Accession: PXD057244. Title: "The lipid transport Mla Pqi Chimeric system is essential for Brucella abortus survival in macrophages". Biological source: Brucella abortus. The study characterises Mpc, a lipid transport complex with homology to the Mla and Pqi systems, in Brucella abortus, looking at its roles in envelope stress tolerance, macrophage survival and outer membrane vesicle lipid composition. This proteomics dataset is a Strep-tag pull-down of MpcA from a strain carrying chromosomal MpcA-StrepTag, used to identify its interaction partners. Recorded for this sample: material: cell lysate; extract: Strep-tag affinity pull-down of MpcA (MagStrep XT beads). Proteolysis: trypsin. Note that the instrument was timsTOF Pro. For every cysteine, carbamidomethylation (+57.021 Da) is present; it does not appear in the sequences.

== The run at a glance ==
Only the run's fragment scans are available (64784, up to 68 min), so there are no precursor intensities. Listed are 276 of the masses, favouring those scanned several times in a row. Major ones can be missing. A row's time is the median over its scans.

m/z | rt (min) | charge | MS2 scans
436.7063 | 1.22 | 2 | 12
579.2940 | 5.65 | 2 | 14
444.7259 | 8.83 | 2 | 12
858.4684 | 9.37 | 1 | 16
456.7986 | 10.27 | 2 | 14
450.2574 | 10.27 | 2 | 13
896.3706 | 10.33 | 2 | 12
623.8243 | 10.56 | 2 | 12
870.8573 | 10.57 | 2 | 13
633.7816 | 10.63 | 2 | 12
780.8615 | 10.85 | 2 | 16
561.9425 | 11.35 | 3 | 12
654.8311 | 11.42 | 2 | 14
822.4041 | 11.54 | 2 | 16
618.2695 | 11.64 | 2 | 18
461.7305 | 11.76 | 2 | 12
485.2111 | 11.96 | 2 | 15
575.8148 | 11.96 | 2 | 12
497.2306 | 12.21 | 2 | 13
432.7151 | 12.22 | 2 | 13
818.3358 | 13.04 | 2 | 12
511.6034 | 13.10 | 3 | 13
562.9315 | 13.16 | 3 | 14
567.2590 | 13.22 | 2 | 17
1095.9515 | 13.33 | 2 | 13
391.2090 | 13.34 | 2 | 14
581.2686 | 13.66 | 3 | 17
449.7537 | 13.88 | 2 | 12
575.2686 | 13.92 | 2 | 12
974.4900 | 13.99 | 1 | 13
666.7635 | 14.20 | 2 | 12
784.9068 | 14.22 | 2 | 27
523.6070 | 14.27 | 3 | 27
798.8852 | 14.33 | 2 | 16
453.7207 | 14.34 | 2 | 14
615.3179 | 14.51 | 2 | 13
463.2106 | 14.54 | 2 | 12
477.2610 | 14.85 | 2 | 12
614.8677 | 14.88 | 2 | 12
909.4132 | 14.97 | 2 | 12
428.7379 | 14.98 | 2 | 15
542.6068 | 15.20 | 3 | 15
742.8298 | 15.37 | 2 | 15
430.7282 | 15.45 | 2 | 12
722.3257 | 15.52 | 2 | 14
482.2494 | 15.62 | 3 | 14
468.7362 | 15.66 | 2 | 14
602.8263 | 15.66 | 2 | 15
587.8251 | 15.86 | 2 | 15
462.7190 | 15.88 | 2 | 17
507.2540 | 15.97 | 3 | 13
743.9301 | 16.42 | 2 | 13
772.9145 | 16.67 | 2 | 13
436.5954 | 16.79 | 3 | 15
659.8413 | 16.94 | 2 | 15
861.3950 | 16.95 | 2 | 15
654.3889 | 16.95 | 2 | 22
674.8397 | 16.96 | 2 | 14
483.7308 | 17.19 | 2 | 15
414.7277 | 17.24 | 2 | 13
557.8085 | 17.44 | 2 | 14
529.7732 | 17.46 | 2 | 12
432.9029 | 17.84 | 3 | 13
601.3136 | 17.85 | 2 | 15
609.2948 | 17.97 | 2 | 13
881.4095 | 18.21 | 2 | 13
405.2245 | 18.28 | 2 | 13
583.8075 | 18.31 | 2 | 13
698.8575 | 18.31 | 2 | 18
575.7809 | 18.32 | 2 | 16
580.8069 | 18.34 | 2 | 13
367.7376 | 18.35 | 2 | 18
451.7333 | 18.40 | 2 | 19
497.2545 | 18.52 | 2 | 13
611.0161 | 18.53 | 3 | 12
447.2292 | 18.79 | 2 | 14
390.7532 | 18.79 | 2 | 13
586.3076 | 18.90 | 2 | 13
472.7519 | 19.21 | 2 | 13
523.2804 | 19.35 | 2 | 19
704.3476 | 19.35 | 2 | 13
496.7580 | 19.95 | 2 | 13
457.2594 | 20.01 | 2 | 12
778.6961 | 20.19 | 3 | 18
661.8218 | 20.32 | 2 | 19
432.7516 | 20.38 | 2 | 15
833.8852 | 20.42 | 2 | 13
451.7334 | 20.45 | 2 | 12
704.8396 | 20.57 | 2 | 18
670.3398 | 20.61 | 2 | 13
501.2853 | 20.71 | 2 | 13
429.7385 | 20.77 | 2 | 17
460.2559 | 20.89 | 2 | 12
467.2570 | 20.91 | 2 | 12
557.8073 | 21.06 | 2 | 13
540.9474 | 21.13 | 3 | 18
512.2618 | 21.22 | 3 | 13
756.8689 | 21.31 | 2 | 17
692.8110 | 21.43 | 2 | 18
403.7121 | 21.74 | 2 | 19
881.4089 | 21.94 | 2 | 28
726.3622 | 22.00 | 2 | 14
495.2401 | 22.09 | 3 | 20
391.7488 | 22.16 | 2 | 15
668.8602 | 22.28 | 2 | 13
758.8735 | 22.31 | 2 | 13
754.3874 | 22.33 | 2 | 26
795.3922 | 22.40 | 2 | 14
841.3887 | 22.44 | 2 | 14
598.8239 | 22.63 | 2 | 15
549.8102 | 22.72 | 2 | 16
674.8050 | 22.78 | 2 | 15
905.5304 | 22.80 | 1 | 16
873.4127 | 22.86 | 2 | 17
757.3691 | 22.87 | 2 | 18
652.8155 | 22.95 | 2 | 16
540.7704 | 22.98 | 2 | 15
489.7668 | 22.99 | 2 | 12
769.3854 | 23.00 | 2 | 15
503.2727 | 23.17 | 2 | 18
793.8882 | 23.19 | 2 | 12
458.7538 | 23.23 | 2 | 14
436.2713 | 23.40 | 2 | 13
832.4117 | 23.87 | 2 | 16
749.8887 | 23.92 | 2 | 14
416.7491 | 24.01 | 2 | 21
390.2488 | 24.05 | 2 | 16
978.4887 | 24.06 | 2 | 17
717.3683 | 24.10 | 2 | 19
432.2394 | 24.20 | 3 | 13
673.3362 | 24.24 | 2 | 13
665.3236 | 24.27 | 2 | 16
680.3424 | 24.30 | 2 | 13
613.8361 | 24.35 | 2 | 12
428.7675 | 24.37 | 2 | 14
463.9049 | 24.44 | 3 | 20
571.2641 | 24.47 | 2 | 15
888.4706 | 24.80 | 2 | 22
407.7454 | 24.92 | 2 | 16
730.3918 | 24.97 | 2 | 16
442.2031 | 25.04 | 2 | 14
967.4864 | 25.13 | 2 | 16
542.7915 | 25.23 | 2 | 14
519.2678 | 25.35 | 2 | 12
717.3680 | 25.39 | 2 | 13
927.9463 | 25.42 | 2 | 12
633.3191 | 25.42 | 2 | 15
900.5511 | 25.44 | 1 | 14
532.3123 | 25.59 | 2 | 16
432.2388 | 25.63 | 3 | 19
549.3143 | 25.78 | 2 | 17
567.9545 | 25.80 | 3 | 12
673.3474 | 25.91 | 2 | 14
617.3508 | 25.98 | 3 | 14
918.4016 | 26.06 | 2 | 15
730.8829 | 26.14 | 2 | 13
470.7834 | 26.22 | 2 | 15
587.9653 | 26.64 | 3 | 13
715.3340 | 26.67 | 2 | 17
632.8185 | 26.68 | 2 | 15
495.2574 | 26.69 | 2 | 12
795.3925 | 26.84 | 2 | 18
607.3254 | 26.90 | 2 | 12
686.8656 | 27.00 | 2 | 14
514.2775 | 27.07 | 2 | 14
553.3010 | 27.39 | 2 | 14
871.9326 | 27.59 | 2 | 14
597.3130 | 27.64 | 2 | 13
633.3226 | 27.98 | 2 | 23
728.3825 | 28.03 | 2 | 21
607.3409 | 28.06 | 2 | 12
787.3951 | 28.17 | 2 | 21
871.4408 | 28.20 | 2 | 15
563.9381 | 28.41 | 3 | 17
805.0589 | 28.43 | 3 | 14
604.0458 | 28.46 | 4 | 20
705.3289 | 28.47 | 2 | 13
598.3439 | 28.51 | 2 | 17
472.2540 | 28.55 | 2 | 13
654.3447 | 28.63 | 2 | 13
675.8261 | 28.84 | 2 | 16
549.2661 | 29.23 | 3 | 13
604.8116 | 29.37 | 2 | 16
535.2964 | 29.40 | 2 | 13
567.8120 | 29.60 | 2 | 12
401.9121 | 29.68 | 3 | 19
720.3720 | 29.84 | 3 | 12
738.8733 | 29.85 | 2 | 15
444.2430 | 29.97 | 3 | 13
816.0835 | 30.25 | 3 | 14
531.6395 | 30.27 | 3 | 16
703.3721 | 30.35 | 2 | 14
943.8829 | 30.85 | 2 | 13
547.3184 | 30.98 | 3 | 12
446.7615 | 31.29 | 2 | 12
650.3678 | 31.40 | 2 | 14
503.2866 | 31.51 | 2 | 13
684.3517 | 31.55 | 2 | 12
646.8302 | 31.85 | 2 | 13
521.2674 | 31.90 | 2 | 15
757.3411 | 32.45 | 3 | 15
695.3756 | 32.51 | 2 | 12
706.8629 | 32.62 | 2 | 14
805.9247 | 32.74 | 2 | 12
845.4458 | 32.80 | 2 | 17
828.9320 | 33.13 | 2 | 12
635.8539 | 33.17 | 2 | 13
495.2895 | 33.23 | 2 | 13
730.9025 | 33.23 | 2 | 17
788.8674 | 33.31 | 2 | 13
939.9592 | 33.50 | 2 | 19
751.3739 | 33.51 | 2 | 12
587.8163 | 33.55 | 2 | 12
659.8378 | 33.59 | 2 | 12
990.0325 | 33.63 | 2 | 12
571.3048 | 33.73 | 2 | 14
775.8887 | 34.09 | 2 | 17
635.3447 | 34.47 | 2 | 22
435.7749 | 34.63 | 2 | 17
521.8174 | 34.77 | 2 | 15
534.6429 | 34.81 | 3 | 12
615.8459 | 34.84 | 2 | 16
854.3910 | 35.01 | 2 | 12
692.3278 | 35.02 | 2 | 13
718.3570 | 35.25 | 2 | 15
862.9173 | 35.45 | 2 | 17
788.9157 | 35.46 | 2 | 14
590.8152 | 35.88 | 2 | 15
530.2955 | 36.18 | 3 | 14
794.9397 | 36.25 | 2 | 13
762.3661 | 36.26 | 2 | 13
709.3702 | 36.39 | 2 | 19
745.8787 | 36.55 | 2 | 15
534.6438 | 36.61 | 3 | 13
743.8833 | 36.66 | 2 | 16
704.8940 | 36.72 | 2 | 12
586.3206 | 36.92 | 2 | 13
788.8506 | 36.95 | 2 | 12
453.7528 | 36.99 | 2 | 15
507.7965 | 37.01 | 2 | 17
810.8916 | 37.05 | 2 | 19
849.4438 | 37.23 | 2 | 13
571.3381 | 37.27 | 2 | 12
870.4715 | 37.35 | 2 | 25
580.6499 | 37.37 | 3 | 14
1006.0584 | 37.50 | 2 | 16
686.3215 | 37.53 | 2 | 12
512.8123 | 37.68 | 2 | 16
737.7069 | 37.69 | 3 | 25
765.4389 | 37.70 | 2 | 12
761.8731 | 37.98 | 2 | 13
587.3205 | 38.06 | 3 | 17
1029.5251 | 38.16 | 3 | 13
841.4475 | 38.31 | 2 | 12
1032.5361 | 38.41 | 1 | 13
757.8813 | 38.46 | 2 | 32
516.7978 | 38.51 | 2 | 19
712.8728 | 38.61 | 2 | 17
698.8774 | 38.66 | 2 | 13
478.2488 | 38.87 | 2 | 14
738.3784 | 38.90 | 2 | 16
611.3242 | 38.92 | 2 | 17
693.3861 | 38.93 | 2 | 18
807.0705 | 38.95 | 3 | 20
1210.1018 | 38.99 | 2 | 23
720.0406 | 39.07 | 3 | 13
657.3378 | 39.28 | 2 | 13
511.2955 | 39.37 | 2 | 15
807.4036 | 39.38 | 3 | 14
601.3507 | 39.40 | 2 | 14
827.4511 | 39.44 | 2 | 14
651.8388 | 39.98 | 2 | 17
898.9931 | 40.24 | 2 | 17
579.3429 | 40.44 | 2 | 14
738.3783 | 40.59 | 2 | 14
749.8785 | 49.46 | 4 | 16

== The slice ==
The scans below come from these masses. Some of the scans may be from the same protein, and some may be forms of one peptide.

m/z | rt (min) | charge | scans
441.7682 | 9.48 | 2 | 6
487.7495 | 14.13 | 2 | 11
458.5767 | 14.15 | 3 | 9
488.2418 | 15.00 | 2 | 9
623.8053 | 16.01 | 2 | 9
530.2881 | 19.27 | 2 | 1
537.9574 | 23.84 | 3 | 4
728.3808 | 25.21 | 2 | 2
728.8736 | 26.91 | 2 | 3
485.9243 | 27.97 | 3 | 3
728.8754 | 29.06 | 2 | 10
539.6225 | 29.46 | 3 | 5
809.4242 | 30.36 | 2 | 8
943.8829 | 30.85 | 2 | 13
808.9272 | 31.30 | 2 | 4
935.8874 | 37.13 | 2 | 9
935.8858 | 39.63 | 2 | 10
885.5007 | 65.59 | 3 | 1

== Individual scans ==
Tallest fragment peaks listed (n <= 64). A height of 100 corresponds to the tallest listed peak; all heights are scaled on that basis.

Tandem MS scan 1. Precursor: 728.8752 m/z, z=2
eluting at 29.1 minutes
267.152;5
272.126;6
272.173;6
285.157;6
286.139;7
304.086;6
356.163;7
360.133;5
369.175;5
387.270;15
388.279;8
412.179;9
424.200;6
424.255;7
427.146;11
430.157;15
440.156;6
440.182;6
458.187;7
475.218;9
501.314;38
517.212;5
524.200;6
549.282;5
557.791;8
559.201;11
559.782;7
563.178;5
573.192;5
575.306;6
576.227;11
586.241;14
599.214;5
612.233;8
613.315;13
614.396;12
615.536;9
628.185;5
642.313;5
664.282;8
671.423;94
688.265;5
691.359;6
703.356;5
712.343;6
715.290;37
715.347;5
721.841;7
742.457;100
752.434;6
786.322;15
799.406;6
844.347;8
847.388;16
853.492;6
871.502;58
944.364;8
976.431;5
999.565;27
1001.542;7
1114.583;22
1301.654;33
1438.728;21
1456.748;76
Top candidate: GVN(deam)ADQEAGINIVR
Match probability: 95%
Fragment annotation:
* 387.27 = y3
* 501.31 = y4
* 614.40 = y5
* 671.42 = y6
* 742.46 = y7
* 871.50 = y8
* 999.57 = y9
* 1114.58 = y10
* 557.79 = y10^2
* 272.13 = b3
* 458.19 = b5
* 586.24 = b6
* 715.29 = b7
* 786.32 = b8
* 853.49 = y8-H2O
* 549.28 = y10-NH3^2
* 642.31 = y12-NH3^2
* 691.36 = y13-H2O^2
* 440.18 = b5-H2O
* 285.16 = internal GIN
* 286.14 = internal VN(deam)A
* 430.16 = internal N(deam)ADQ

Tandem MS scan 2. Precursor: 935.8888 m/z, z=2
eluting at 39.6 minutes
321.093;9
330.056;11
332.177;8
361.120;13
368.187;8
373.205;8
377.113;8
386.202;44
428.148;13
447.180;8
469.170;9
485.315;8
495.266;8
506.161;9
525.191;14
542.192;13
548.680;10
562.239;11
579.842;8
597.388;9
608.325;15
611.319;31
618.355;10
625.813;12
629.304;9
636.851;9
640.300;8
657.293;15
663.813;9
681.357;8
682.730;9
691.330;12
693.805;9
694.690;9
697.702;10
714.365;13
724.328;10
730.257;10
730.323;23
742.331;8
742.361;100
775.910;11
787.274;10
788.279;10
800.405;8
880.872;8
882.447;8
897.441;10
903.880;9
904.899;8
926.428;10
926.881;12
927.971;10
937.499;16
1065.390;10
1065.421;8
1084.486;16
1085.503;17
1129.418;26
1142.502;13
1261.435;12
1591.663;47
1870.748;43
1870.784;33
Top candidate: KDAAPAGMPGGMGGMGGM(ox)DF
Match probability: 85%
Alternative assignments: another sequence or form - 15%
Fragment annotation:
* 428.15 = y3
* 542.19 = y5
* 730.26 = y7
* 787.27 = y8
* 1129.42 = y12
* 386.20 = b4
* 611.32 = b7
* 742.36 = b8
* 1084.49 = b12
* 693.81 = b16^2
* 1065.42 = y12-CH4SO
* 368.19 = b4-H2O
* 714.37 = a8
* 926.88 = prec-H2O^2
* 377.11 = internal GGM(ox)D

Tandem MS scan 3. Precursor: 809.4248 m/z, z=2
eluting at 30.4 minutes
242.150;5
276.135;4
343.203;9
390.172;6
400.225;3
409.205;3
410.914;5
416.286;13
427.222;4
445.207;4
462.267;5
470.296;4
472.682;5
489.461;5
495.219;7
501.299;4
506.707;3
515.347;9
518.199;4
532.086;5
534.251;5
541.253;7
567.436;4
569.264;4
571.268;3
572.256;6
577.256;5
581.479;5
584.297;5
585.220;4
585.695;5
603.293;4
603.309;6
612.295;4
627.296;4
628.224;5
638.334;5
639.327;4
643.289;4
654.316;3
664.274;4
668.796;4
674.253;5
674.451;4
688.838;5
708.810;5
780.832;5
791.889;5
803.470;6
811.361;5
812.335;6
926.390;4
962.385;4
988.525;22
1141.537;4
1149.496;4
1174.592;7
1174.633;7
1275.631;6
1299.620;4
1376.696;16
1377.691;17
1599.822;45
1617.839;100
Top candidate: QITTN(deam)AGEEASVIVGK
Match probability: 65%
Alternative assignments: another sequence or form - 35%
Fragment annotation:
* 416.29 = y4
* 515.35 = y5
* 988.53 = y10
* 1174.59 = y12
* 1275.63 = y13
* 638.33 = y13^2
* 1376.70 = y14
* 688.84 = y14^2
* 242.15 = b2
* 343.20 = b3
* 427.22 = b4-NH3
* 541.25 = b5-H2O
* 612.30 = b6-H2O
* 1617.84 = prec
* 1377.69 = y14+i

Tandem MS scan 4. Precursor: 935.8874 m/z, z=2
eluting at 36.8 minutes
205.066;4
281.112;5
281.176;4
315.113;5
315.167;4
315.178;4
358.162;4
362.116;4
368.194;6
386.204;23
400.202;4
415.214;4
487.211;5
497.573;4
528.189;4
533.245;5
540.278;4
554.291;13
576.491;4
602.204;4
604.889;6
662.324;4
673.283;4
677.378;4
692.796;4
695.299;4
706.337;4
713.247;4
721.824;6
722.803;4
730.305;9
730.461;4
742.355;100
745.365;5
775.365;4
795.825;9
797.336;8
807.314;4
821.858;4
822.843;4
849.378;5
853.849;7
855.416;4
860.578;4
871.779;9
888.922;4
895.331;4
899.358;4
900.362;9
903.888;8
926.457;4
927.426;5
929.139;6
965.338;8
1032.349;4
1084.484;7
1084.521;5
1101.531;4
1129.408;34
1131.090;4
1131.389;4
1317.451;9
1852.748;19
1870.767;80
The same precursor as scan 2, but 3 min earlier. A modification may sit on another residue here, which would move the fragments between the two sites. The peaks in common include that scan's b4, b8, b12 and y12.
Top candidate: KDAAPAGMPGGMGGM(ox)GGMDF
Match probability: 85%
Alternative assignments: another sequence or form - 15%
Fragment annotation:
* 281.11 = y2
* 1032.35 = y11
* 1129.41 = y12
* 1317.45 = y14
* 315.17 = b3
* 386.20 = b4
* 554.29 = b6
* 742.36 = b8
* 1084.48 = b12
* 673.28 = b15^2
* 730.31 = b17^2
* 795.83 = b18^2
* 368.19 = b4-H2O
* 692.80 = b16-H2O^2

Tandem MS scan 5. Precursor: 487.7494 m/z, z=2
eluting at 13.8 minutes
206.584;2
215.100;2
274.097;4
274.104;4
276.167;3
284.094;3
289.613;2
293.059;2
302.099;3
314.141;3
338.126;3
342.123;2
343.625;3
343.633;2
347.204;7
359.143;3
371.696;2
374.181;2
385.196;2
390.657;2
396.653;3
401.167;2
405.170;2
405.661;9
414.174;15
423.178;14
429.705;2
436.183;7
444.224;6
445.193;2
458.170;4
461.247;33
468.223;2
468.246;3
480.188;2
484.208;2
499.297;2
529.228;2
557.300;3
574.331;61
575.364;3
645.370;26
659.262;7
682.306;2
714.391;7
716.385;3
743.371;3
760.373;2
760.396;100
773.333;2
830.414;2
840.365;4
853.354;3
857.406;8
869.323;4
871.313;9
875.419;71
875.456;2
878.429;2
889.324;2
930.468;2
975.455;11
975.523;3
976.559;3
Top candidate: VDDALNATR
Match probability: 99%
Fragment annotation:
* 276.17 = y2
* 347.20 = y3
* 461.25 = y4
* 574.33 = y5
* 645.37 = y6
* 760.40 = y7
* 875.42 = y8
* 215.10 = b2
* 401.17 = b4
* 444.22 = y4-NH3
* 557.30 = y5-NH3
* 743.37 = y7-NH3
* 371.70 = y7-H2O^2
* 857.41 = y8-H2O
* 429.71 = y8-NH3^2
* 682.31 = b7-NH3
* 302.10 = internal DDA

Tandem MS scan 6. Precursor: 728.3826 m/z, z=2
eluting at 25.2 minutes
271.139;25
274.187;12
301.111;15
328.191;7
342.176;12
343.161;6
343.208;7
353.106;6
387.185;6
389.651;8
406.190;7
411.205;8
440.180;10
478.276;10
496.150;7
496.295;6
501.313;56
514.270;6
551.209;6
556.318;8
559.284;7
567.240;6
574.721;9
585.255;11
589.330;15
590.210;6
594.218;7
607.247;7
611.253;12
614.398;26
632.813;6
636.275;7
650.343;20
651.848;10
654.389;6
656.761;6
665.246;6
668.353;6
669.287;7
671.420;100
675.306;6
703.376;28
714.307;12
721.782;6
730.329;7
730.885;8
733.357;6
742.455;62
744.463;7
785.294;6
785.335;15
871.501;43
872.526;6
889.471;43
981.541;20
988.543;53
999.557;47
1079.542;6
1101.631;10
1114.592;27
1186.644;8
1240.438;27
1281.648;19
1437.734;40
Against scan 1, this peptide measures about 0.99 Da lighter. Recurring here: that scan's y4, y5, y6, y7, y8, y9 and y10. Moved by the same mass: that scan's b3 to 271.14, b6 to 585.26, b7 to 714.31, b8 to 785.34.
Top candidate: GVNADQEAGINIVR
Match probability: 99%
Fragment annotation:
* 274.19 = y2
* 501.31 = y4
* 614.40 = y5
* 671.42 = y6
* 742.46 = y7
* 871.50 = y8
* 999.56 = y9
* 1114.59 = y10
* 650.34 = y12^2
* 271.14 = b3
* 342.18 = b4
* 585.26 = b6
* 714.31 = b7
* 785.34 = b8
* 1281.65 = b13
* 654.39 = y6-NH3
* 981.54 = y9-H2O
* 440.18 = b5-NH3

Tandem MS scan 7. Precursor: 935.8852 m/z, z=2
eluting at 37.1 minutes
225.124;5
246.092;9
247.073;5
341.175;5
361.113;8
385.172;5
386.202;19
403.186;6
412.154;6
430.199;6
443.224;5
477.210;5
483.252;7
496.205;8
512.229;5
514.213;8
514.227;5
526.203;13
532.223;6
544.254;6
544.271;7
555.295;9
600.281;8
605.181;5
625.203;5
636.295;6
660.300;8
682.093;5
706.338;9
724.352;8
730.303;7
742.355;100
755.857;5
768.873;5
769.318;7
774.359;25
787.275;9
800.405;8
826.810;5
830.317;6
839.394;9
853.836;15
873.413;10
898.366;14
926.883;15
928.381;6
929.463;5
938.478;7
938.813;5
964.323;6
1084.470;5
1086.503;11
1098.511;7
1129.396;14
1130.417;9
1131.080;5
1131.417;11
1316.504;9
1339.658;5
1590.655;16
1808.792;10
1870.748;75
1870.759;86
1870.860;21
Same precursor as scan 4 and at about the same time. Recurring here: that scan's b4, b8, b12, b17^2 and y12.
Top candidate: KDAAPAGMPGGMGGM(ox)GGMDF
Match probability: 80%
Alternative assignments: KDAAPAGMPGGM(ox)GGMGGMDF - 5%
Positional isomers that this scan does not fully resolve.
Fragment annotation, taking the likeliest candidate:
* 412.15 = y3
* 526.20 = y5
* 787.28 = y8
* 1129.40 = y12
* 386.20 = b4
* 483.25 = b5
* 742.36 = b8
* 839.39 = b9
* 1084.47 = b12
* 730.30 = b17^2
* 1590.66 = b18
* 724.35 = b8-H2O
* 926.88 = prec-H2O^2
* 1870.75 = prec
* 246.09 = internal GGM

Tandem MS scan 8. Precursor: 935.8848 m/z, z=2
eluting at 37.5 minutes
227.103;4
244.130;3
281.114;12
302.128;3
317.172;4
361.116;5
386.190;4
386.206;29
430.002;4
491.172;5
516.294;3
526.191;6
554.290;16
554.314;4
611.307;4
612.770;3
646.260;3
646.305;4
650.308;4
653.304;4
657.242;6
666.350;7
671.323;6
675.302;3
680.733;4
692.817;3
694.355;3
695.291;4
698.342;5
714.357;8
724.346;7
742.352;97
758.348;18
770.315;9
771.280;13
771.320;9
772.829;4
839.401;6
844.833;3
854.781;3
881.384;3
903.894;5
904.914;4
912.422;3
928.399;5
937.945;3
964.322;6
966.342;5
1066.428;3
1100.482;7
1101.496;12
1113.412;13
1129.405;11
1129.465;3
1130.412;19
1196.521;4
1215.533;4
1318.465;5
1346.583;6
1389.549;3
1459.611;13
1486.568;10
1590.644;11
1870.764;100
The same precursor as scan 4. A modification may sit on another residue here, which would move the fragments between the two sites. Shared peaks include scan 4's b4, b6, b8, y2 and y12.
Top candidate: KDAAPAGMPGGM(ox)GGMGGMDF
Match probability: 70%
Alternative assignments: KDAAPAGM(ox)PGGMGGMGGMDF - 25%
Positional isomers that this scan does not fully resolve.
Fragment annotation, taking the likeliest candidate:
* 281.11 = y2
* 526.19 = y5
* 657.24 = y6
* 771.28 = y8
* 1129.41 = y12
* 244.13 = b2
* 386.21 = b4
* 554.29 = b6
* 611.31 = b7
* 742.35 = b8
* 839.40 = b9
* 1100.48 = b12
* 1459.61 = b17
* 1590.64 = b18
* 227.10 = b2-NH3
* 724.35 = b8-H2O
* 1196.52 = b14-H2O
* 844.83 = b19-NH3^2
* 714.36 = a8
* 361.12 = internal GGMD

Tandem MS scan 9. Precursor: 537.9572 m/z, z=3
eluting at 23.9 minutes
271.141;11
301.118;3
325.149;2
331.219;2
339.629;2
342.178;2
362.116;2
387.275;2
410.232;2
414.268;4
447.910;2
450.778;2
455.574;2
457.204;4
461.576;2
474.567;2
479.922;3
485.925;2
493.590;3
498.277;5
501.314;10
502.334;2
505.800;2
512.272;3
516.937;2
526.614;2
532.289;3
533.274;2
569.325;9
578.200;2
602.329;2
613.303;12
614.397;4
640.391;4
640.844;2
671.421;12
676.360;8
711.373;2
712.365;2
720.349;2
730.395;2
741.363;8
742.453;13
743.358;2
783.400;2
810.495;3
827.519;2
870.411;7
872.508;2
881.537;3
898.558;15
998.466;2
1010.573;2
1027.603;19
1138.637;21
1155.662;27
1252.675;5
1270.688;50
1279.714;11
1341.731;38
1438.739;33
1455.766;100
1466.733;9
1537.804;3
Relative to scan 6, this peptide measures about 156.10 Da heavier. Shared peaks include that scan's b3 and b4. Shifted by that mass: scan 6's y6 to 827.52 (y7 here), y7 to 898.56 (y8 here), y8 to 1027.60 (y9 here), y9 to 1155.66 (y10 here), y10 to 1270.69 (y11 here).
Top candidate: GVNADQEAGINIVRR
Match probability: 99%
Fragment annotation:
* 331.22 = y2
* 827.52 = y7
* 414.27 = y7^2
* 898.56 = y8
* 1027.60 = y9
* 1155.66 = y10
* 1270.69 = y11
* 1341.73 = y12
* 447.91 = y12^3
* 1455.77 = y13
* 485.93 = y13^3
* 271.14 = b3
* 342.18 = b4
* 457.20 = b5
* 640.39 = y5-NH3
* 810.50 = y7-NH3
* 881.54 = y8-NH3
* 1010.57 = y9-NH3
* 1138.64 = y10-NH3
* 569.33 = y10-H2O^2
* 1252.68 = y11-H2O
* 1438.74 = y13-NH3
* 1537.80 = y14-NH3
* 325.15 = b4-NH3
* 532.29 = prec-NH3^3

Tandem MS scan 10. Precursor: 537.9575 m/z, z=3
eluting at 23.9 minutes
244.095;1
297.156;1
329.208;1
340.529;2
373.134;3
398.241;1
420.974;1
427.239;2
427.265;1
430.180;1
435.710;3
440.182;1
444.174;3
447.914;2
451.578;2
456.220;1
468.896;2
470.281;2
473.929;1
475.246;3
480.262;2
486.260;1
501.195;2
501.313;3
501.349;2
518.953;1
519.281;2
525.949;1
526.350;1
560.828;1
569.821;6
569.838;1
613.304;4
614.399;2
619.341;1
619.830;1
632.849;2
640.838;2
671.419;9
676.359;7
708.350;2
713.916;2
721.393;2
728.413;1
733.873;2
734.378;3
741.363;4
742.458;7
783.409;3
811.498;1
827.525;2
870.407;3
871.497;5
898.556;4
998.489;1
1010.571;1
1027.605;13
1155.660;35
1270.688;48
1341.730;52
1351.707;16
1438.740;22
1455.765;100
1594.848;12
Same precursor as scan 9 and at about the same time. Recurring here: scan 9's y7, y8, y9, y10, y11, y12, y12^3 and y13.
Top candidate: GVNADQEAGINIVRR
Match probability: 99%
Fragment annotation:
* 329.21 = y5^2
* 827.53 = y7
* 898.56 = y8
* 1027.61 = y9
* 1155.66 = y10
* 1270.69 = y11
* 1341.73 = y12
* 447.91 = y12^3
* 1455.77 = y13
* 518.95 = y14^3
* 526.35 = y4-NH3
* 1010.57 = y9-NH3
* 569.82 = y10-NH3^2
* 1438.74 = y13-NH3
* 440.18 = b5-NH3
* 244.10 = internal DQ
* 373.13 = internal DQE
* 398.24 = internal GINI
* 444.17 = internal ADQE

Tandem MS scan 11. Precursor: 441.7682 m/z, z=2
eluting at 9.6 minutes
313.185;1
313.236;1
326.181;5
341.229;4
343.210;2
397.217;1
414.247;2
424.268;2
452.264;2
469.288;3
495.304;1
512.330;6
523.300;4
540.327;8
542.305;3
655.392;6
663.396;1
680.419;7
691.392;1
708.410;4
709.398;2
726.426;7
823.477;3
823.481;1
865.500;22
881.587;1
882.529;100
Top candidate: RAIQAPAR
Match probability: 99%
Fragment annotation:
* 343.21 = y3
* 414.25 = y4
* 542.31 = y5
* 655.39 = y6
* 726.43 = y7
* 341.23 = b3
* 469.29 = b4
* 540.33 = b5
* 708.41 = b7
* 326.18 = y3-NH3
* 397.22 = y4-NH3
* 709.40 = y7-NH3
* 452.26 = b4-NH3
* 523.30 = b5-NH3
* 691.39 = b7-NH3
* 313.24 = a3
* 512.33 = a5
* 680.42 = a7
* 882.53 = prec
* 313.19 = internal AIQ

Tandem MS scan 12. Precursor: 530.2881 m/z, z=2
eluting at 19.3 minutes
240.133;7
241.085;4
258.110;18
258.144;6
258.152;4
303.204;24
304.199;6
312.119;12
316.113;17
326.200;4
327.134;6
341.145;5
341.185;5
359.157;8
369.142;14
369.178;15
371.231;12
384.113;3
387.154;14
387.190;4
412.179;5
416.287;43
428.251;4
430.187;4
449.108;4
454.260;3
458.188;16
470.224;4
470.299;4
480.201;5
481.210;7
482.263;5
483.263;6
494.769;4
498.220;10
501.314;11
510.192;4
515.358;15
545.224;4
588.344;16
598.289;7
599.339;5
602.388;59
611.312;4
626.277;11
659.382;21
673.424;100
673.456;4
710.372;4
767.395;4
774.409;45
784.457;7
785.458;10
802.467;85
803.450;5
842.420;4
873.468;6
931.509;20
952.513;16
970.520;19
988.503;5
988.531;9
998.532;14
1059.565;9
Top candidate: AGEEASVIVGK
Match probability: 99%
Fragment annotation:
* 303.20 = y3
* 416.29 = y4
* 515.36 = y5
* 602.39 = y6
* 673.42 = y7
* 802.47 = y8
* 931.51 = y9
* 988.53 = y10
* 494.77 = y10^2
* 258.11 = b3
* 387.15 = b4
* 458.19 = b5
* 545.22 = b6
* 784.46 = y8-H2O
* 970.52 = y10-H2O
* 369.14 = b4-H2O
* 626.28 = b7-H2O
* 359.16 = a4
* 1059.57 = prec
* 240.13 = internal ASV-H2O
* 258.14 = internal ASV
* 316.11 = internal GEE
* 371.23 = internal ASVI
* 387.19 = internal EASV

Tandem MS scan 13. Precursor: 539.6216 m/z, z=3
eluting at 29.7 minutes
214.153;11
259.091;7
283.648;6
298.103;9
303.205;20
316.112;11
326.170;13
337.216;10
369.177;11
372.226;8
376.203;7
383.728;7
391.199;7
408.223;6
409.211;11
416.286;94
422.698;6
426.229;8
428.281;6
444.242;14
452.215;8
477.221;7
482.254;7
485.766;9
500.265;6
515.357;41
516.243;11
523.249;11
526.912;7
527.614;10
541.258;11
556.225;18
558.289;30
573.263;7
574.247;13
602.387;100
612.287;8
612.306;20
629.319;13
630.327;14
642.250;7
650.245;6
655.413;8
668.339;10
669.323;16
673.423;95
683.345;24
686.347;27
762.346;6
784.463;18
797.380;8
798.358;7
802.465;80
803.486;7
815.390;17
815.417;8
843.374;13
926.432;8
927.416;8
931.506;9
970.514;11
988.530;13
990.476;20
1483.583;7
Relative to scan 12, the neutral mass is about 557.28 Da heavier. The peaks in common include scan 12's y3, y4, y5, y6, y7, y8, y9 and y10. Moved by the same mass: scan 12's b3 to 815.39 (b8 here).
Top candidate: QITTNAGEEASVIVGK
Match probability: 99%
Fragment annotation:
* 303.21 = y3
* 416.29 = y4
* 515.36 = y5
* 602.39 = y6
* 673.42 = y7
* 337.22 = y7^2
* 802.47 = y8
* 931.51 = y9
* 988.53 = y10
* 444.24 = b4
* 558.29 = b5
* 629.32 = b6
* 686.35 = b7
* 815.39 = b8
* 655.41 = y7-H2O
* 784.46 = y8-H2O
* 970.51 = y10-H2O
* 485.77 = y10-H2O^2
* 326.17 = b3-NH3
* 426.23 = b4-H2O
* 541.26 = b5-NH3
* 612.31 = b6-NH3
* 668.34 = b7-H2O
* 669.32 = b7-NH3
* 797.38 = b8-H2O
* 798.36 = b8-NH3
* 926.43 = b9-H2O
* 927.42 = b9-NH3
* 214.15 = a2
* 259.09 = internal EE
* 298.10 = internal GEE-H2O
* 316.11 = internal GEE

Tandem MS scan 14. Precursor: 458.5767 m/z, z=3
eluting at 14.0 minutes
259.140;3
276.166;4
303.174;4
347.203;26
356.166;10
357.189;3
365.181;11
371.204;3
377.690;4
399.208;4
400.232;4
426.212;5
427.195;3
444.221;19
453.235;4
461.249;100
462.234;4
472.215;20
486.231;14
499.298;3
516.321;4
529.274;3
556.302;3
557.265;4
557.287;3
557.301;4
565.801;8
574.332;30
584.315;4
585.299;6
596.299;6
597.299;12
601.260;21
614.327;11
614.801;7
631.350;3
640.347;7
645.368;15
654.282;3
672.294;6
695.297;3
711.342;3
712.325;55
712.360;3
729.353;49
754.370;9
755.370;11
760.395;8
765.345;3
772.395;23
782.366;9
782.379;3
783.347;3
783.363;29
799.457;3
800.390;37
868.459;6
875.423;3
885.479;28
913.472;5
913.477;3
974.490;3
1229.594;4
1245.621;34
Relative to scan 5, the neutral mass is about 399.22 Da heavier. Shared peaks include scan 5's y2, y3, y4, y5, y6, y7 and y8. Shifted by that mass: that scan's b2 to 614.33 (b5 here), b4 to 800.39 (b7 here).
Top candidate: KDRVDDALNATR
Match probability: 99%
Fragment annotation:
* 276.17 = y2
* 347.20 = y3
* 461.25 = y4
* 574.33 = y5
* 645.37 = y6
* 760.40 = y7
* 875.42 = y8
* 974.49 = y9
* 565.80 = y10^2
* 1245.62 = y11
* 400.23 = b3
* 499.30 = b4
* 614.33 = b5
* 729.35 = b6
* 365.18 = b6^2
* 800.39 = b7
* 913.47 = b8
* 259.14 = y2-NH3
* 444.22 = y4-NH3
* 557.30 = y5-NH3
* 557.29 = y10-NH3^2
* 614.80 = y11-NH3^2
* 597.30 = b5-NH3
* 711.34 = b6-H2O
* 712.33 = b6-NH3
* 782.38 = b7-H2O
* 783.36 = b7-NH3
* 772.40 = a7
* 885.48 = a8
* 371.20 = internal DRV
* 486.23 = internal DRVD

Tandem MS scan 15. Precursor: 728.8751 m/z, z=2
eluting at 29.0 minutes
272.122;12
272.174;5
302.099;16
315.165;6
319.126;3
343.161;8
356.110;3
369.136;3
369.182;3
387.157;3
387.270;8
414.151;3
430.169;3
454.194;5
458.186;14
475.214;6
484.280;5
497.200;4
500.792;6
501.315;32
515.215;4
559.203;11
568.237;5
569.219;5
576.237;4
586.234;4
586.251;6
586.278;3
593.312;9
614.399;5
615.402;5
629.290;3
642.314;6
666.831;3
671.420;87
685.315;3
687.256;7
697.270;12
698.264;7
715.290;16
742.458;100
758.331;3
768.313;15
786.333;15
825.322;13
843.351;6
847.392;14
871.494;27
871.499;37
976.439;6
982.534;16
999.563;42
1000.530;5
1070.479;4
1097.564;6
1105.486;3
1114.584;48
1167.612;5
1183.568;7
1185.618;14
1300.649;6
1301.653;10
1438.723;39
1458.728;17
The same precursor as scan 1 and at about the same time. Recurring here: scan 1's y3, y4, y5, y6, y7, y8, y9 and y10.
Top candidate: GVN(deam)ADQEAGINIVR
Match probability: 99%
Fragment annotation:
* 387.27 = y3
* 501.32 = y4
* 614.40 = y5
* 671.42 = y6
* 742.46 = y7
* 871.50 = y8
* 999.56 = y9
* 1114.58 = y10
* 1185.62 = y11
* 593.31 = y11^2
* 1300.65 = y12
* 272.12 = b3
* 343.16 = b4
* 458.19 = b5
* 586.25 = b6
* 715.29 = b7
* 786.33 = b8
* 843.35 = b9
* 1070.48 = b11
* 1183.57 = b12
* 484.28 = y4-NH3
* 982.53 = y9-NH3
* 1097.56 = y10-NH3
* 1167.61 = y11-H2O
* 642.31 = y12-NH3^2
* 568.24 = b6-H2O
* 569.22 = b6-NH3
* 697.27 = b7-H2O
* 698.26 = b7-NH3
* 768.31 = b8-H2O
* 825.32 = b9-H2O
* 315.17 = a4
* 758.33 = a8
* 302.10 = internal N(deam)AD

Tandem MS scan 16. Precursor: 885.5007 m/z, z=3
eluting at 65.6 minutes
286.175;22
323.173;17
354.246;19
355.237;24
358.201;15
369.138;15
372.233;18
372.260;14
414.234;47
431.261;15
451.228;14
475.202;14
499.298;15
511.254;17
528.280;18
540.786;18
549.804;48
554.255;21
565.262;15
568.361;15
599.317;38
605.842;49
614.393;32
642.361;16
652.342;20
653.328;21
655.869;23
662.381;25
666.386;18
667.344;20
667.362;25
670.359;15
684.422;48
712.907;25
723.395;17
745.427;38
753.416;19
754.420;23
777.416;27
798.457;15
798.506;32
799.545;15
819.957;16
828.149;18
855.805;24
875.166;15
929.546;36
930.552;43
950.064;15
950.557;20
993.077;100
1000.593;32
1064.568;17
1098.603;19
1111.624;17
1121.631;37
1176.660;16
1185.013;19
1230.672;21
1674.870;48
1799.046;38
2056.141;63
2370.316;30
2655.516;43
Top candidate: TALQNAASVAGLLITTEAMIAELPKK
Match probability: 90%
Fragment annotation:
* 372.26 = y3
* 614.39 = y5
* 798.51 = y7
* 929.55 = y8
* 1000.59 = y9
* 1230.67 = y11
* 1799.05 = y17
* 993.08 = y19^2
* 2056.14 = y20
* 286.18 = b3
* 414.23 = b4
* 528.28 = b5
* 599.32 = b6
* 670.36 = b7
* 355.24 = y3-NH3
* 1111.62 = y10-H2O
* 1176.66 = y23-NH3^2
* 511.25 = b5-NH3
* 652.34 = b7-H2O
* 653.33 = b7-NH3
* 642.36 = a7
* 930.55 = y8+i

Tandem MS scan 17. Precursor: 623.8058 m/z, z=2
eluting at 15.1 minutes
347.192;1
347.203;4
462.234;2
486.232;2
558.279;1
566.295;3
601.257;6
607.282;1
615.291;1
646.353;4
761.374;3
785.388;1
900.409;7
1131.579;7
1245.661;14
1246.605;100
Top candidate: DRVDDALN(deam)ATR
Match probability: 99%
Fragment annotation:
* 347.20 = y3
* 462.23 = y4
* 646.35 = y6
* 761.37 = y7
* 1131.58 = y10
* 566.30 = y10^2
* 486.23 = b4
* 601.26 = b5
* 785.39 = b7
* 900.41 = b8
* 558.28 = y5-NH3
* 615.29 = prec-NH3^2
* 1246.61 = prec

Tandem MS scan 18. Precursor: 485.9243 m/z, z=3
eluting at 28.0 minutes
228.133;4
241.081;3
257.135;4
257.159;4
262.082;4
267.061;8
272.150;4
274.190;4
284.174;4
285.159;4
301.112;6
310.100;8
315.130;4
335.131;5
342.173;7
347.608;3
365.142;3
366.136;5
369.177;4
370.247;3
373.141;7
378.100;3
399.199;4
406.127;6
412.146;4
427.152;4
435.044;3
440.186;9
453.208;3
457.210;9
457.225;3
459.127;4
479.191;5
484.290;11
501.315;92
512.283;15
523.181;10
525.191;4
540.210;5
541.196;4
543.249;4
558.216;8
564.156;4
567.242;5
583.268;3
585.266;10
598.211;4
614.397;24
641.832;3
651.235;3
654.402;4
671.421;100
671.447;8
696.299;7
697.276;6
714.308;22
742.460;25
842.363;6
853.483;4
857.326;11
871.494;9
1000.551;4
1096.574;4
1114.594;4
The same neutral mass as scan 6, in a different charge state, but 3 min later. Shared peaks include that scan's b7, y2, y4, y5, y6, y7, y8 and y10.
Top candidate: GVNADQEAGINIVR
Match probability: 99%
Fragment annotation:
* 274.19 = y2
* 501.32 = y4
* 614.40 = y5
* 671.42 = y6
* 742.46 = y7
* 871.49 = y8
* 1114.59 = y10
* 342.17 = b4
* 457.21 = b5
* 585.27 = b6
* 714.31 = b7
* 842.36 = b9
* 257.16 = y2-NH3
* 370.25 = y3-NH3
* 484.29 = y4-NH3
* 654.40 = y6-NH3
* 853.48 = y8-H2O
* 1096.57 = y10-H2O
* 641.83 = y12-NH3^2
* 440.19 = b5-NH3
* 567.24 = b6-H2O
* 696.30 = b7-H2O
* 697.28 = b7-NH3
* 228.13 = internal IN
* 285.16 = internal VNA
* 315.13 = internal ADQ

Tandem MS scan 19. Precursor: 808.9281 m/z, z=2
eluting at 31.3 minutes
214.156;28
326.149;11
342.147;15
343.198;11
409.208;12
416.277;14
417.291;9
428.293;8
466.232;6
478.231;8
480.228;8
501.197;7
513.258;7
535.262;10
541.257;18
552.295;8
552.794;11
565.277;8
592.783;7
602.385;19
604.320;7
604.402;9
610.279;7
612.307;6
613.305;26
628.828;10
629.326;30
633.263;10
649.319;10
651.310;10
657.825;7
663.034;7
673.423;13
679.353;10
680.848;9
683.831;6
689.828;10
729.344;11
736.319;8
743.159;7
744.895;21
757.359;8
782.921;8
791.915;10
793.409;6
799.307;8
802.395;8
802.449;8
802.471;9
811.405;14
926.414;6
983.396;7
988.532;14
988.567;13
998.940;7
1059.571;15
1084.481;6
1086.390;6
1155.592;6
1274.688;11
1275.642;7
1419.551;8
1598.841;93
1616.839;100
Same neutral mass as scan 13, in a different charge state, but 2 min later. The peaks in common include scan 13's b6, y6, y7, y8 and y10.
Top candidate: QITTNAGEEASVIVGK
Match probability: 90%
Fragment annotation:
* 602.39 = y6
* 673.42 = y7
* 802.47 = y8
* 988.53 = y10
* 1059.57 = y11
* 744.90 = y15^2
* 343.20 = b3
* 629.33 = b6
* 1155.59 = y12-H2O
* 628.83 = y13-H2O^2
* 679.35 = y14-H2O^2
* 541.26 = b5-NH3
* 612.31 = b6-NH3
* 926.41 = b9-H2O
* 1084.48 = b11-H2O
* 214.16 = a2

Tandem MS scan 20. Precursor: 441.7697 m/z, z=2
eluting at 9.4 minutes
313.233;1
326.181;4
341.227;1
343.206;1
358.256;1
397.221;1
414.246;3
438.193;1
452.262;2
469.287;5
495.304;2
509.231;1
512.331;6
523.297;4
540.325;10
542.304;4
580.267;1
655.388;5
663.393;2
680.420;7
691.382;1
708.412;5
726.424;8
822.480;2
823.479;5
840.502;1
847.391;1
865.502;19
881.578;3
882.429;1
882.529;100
Same precursor as scan 11 and at about the same time. Recurring here: that scan's b4, b5, b7, y3, y4, y5, y6 and y7.
Top candidate: RAIQAPAR
Match probability: 99%
Fragment annotation:
* 343.21 = y3
* 414.25 = y4
* 542.30 = y5
* 655.39 = y6
* 726.42 = y7
* 341.23 = b3
* 469.29 = b4
* 540.33 = b5
* 708.41 = b7
* 326.18 = y3-NH3
* 397.22 = y4-NH3
* 452.26 = b4-NH3
* 523.30 = b5-NH3
* 691.38 = b7-NH3
* 313.23 = a3
* 512.33 = a5
* 680.42 = a7
* 882.53 = prec

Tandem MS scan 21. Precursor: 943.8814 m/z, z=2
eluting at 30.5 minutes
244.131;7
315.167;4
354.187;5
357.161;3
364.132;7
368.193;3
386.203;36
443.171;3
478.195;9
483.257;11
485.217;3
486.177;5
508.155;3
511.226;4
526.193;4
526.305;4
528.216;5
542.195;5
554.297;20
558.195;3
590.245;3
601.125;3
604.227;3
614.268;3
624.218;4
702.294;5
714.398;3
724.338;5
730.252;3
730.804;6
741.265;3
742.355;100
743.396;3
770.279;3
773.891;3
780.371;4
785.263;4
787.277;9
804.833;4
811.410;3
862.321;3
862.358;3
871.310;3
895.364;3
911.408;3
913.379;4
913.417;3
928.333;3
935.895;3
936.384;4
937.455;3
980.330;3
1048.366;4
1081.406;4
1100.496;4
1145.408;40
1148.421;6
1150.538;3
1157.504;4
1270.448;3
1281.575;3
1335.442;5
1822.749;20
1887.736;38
Compared with scan 2, this peptide measures about 15.99 Da heavier. Recurring here: that scan's b4, b8, y5, y7 and y8. Shifted by that mass: scan 2's y12 to 1145.41.
Top candidate: KDAAPAGMPGGM(ox)GGMGGM(ox)DF
Match probability: 70%
Alternative assignments: KDAAPAGMPGGM(ox)GGM(ox)GGMDF - 25%
Positional isomers that this scan does not fully resolve.
Fragment annotation, taking the likeliest candidate:
* 542.20 = y5
* 730.25 = y7
* 787.28 = y8
* 1048.37 = y11
* 1145.41 = y12
* 244.13 = b2
* 315.17 = b3
* 386.20 = b4
* 483.26 = b5
* 554.30 = b6
* 742.36 = b8
* 1100.50 = b12
* 1157.50 = b13
* 478.20 = y5-CH4SO
* 1081.41 = y12-CH4SO
* 368.19 = b4-H2O
* 724.34 = b8-H2O
* 1150.54 = b14-CH4SO
* 1281.58 = b15-CH4SO
* 357.16 = internal PAGM

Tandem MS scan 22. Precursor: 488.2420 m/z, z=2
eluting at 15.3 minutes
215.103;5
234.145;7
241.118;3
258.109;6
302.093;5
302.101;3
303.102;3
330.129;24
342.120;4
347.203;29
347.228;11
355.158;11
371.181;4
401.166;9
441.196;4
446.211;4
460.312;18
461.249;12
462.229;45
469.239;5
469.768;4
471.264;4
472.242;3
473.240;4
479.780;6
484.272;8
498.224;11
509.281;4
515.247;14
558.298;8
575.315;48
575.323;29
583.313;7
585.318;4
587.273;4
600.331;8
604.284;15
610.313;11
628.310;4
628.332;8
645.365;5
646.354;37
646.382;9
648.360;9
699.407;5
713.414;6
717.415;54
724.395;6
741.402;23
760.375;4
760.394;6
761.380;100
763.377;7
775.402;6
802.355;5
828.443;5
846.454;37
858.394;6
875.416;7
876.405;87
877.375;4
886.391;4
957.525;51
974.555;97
Relative to scan 5, this peptide measures about 0.99 Da heavier. Shared peaks include that scan's b2, b4 and y3. Moved by the same mass: that scan's y4 to 462.23, y5 to 575.32, y6 to 646.35, y7 to 761.38, y8 to 876.41.
Top candidate: VDDALN(deam)ATR
Match probability: 98%
Fragment annotation:
* 347.20 = y3
* 462.23 = y4
* 575.32 = y5
* 646.35 = y6
* 761.38 = y7
* 876.41 = y8
* 215.10 = b2
* 330.13 = b3
* 401.17 = b4
* 858.39 = y8-H2O
* 302.10 = internal DDA

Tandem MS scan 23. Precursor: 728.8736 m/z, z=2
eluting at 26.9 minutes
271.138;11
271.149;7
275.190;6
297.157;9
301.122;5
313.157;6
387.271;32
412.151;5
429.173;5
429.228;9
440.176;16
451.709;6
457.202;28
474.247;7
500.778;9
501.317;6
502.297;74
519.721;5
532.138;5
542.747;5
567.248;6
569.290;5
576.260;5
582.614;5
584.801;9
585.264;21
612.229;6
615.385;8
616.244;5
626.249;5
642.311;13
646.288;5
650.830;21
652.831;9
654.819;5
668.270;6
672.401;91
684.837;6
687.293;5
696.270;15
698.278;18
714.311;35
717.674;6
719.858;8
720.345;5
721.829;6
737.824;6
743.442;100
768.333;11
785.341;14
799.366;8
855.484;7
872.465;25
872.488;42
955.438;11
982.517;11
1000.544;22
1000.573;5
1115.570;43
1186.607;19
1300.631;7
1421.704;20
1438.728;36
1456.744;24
Compared with scan 18, the neutral mass is about 0.98 Da heavier. Recurring here: scan 18's b5, b6 and b7. Shifted by that mass: that scan's y4 to 502.30, y5 to 615.39, y6 to 672.40, y7 to 743.44, y8 to 872.49.
Top candidate: GVNADQEAGIN(deam)IVR
Match probability: 99%
Fragment annotation:
* 387.27 = y3
* 502.30 = y4
* 615.39 = y5
* 672.40 = y6
* 743.44 = y7
* 872.49 = y8
* 1000.54 = y9
* 500.78 = y9^2
* 1115.57 = y10
* 1186.61 = y11
* 1300.63 = y12
* 650.83 = y12^2
* 271.14 = b3
* 457.20 = b5
* 585.26 = b6
* 714.31 = b7
* 785.34 = b8
* 955.44 = b10
* 982.52 = y9-H2O
* 584.80 = y11-H2O^2
* 642.31 = y12-NH3^2
* 440.18 = b5-NH3
* 567.25 = b6-H2O
* 719.86 = prec-H2O^2
* 1456.74 = prec
* 429.17 = internal NADQ

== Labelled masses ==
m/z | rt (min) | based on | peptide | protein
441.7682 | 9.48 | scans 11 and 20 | RAIQAPAR | groEL
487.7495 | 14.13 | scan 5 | VDDALNATR | groEL
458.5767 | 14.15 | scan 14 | KDRVDDALNATR | groEL
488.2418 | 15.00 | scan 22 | VDDALN(deam)ATR | groEL
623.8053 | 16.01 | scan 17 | DRVDDALN(deam)ATR | groEL
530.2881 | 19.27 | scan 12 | AGEEASVIVGK | groEL
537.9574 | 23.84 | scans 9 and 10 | GVNADQEAGINIVRR | groEL
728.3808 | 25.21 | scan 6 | GVNADQEAGINIVR | groEL
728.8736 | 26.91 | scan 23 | GVNADQEAGIN(deam)IVR | groEL
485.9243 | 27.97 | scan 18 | GVNADQEAGINIVR | groEL
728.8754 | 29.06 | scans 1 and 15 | GVN(deam)ADQEAGINIVR | groEL
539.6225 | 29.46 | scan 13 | QITTNAGEEASVIVGK | groEL
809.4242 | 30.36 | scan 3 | QITTN(deam)AGEEASVIVGK (uncertain) | groEL, if the peptide is right
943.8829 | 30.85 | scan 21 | KDAAPAGMPGGM(ox)GGMGGM(ox)DF (site uncertain) | groEL
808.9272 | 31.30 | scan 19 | QITTNAGEEASVIVGK | groEL
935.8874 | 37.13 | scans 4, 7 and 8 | KDAAPAGMPGGMGGM(ox)GGMDF | groEL
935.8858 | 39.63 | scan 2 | KDAAPAGMPGGMGGMGGM(ox)DF | groEL
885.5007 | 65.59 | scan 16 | TALQNAASVAGLLITTEAMIAELPKK | groEL

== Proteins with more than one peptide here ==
- Scans 1, 2, 4, 5, 6, 7, 8, 9, 10, 11, 12, 13, 14, 15, 16, 17, 18, 19, 20, 21, 22 and 23: 10 peptides of Chaperonin GroEL (groEL, P0CB35). These scans cover residues 393-404, 430-467 and 502-546 of its 546 residues. Scan 3 may belong here too.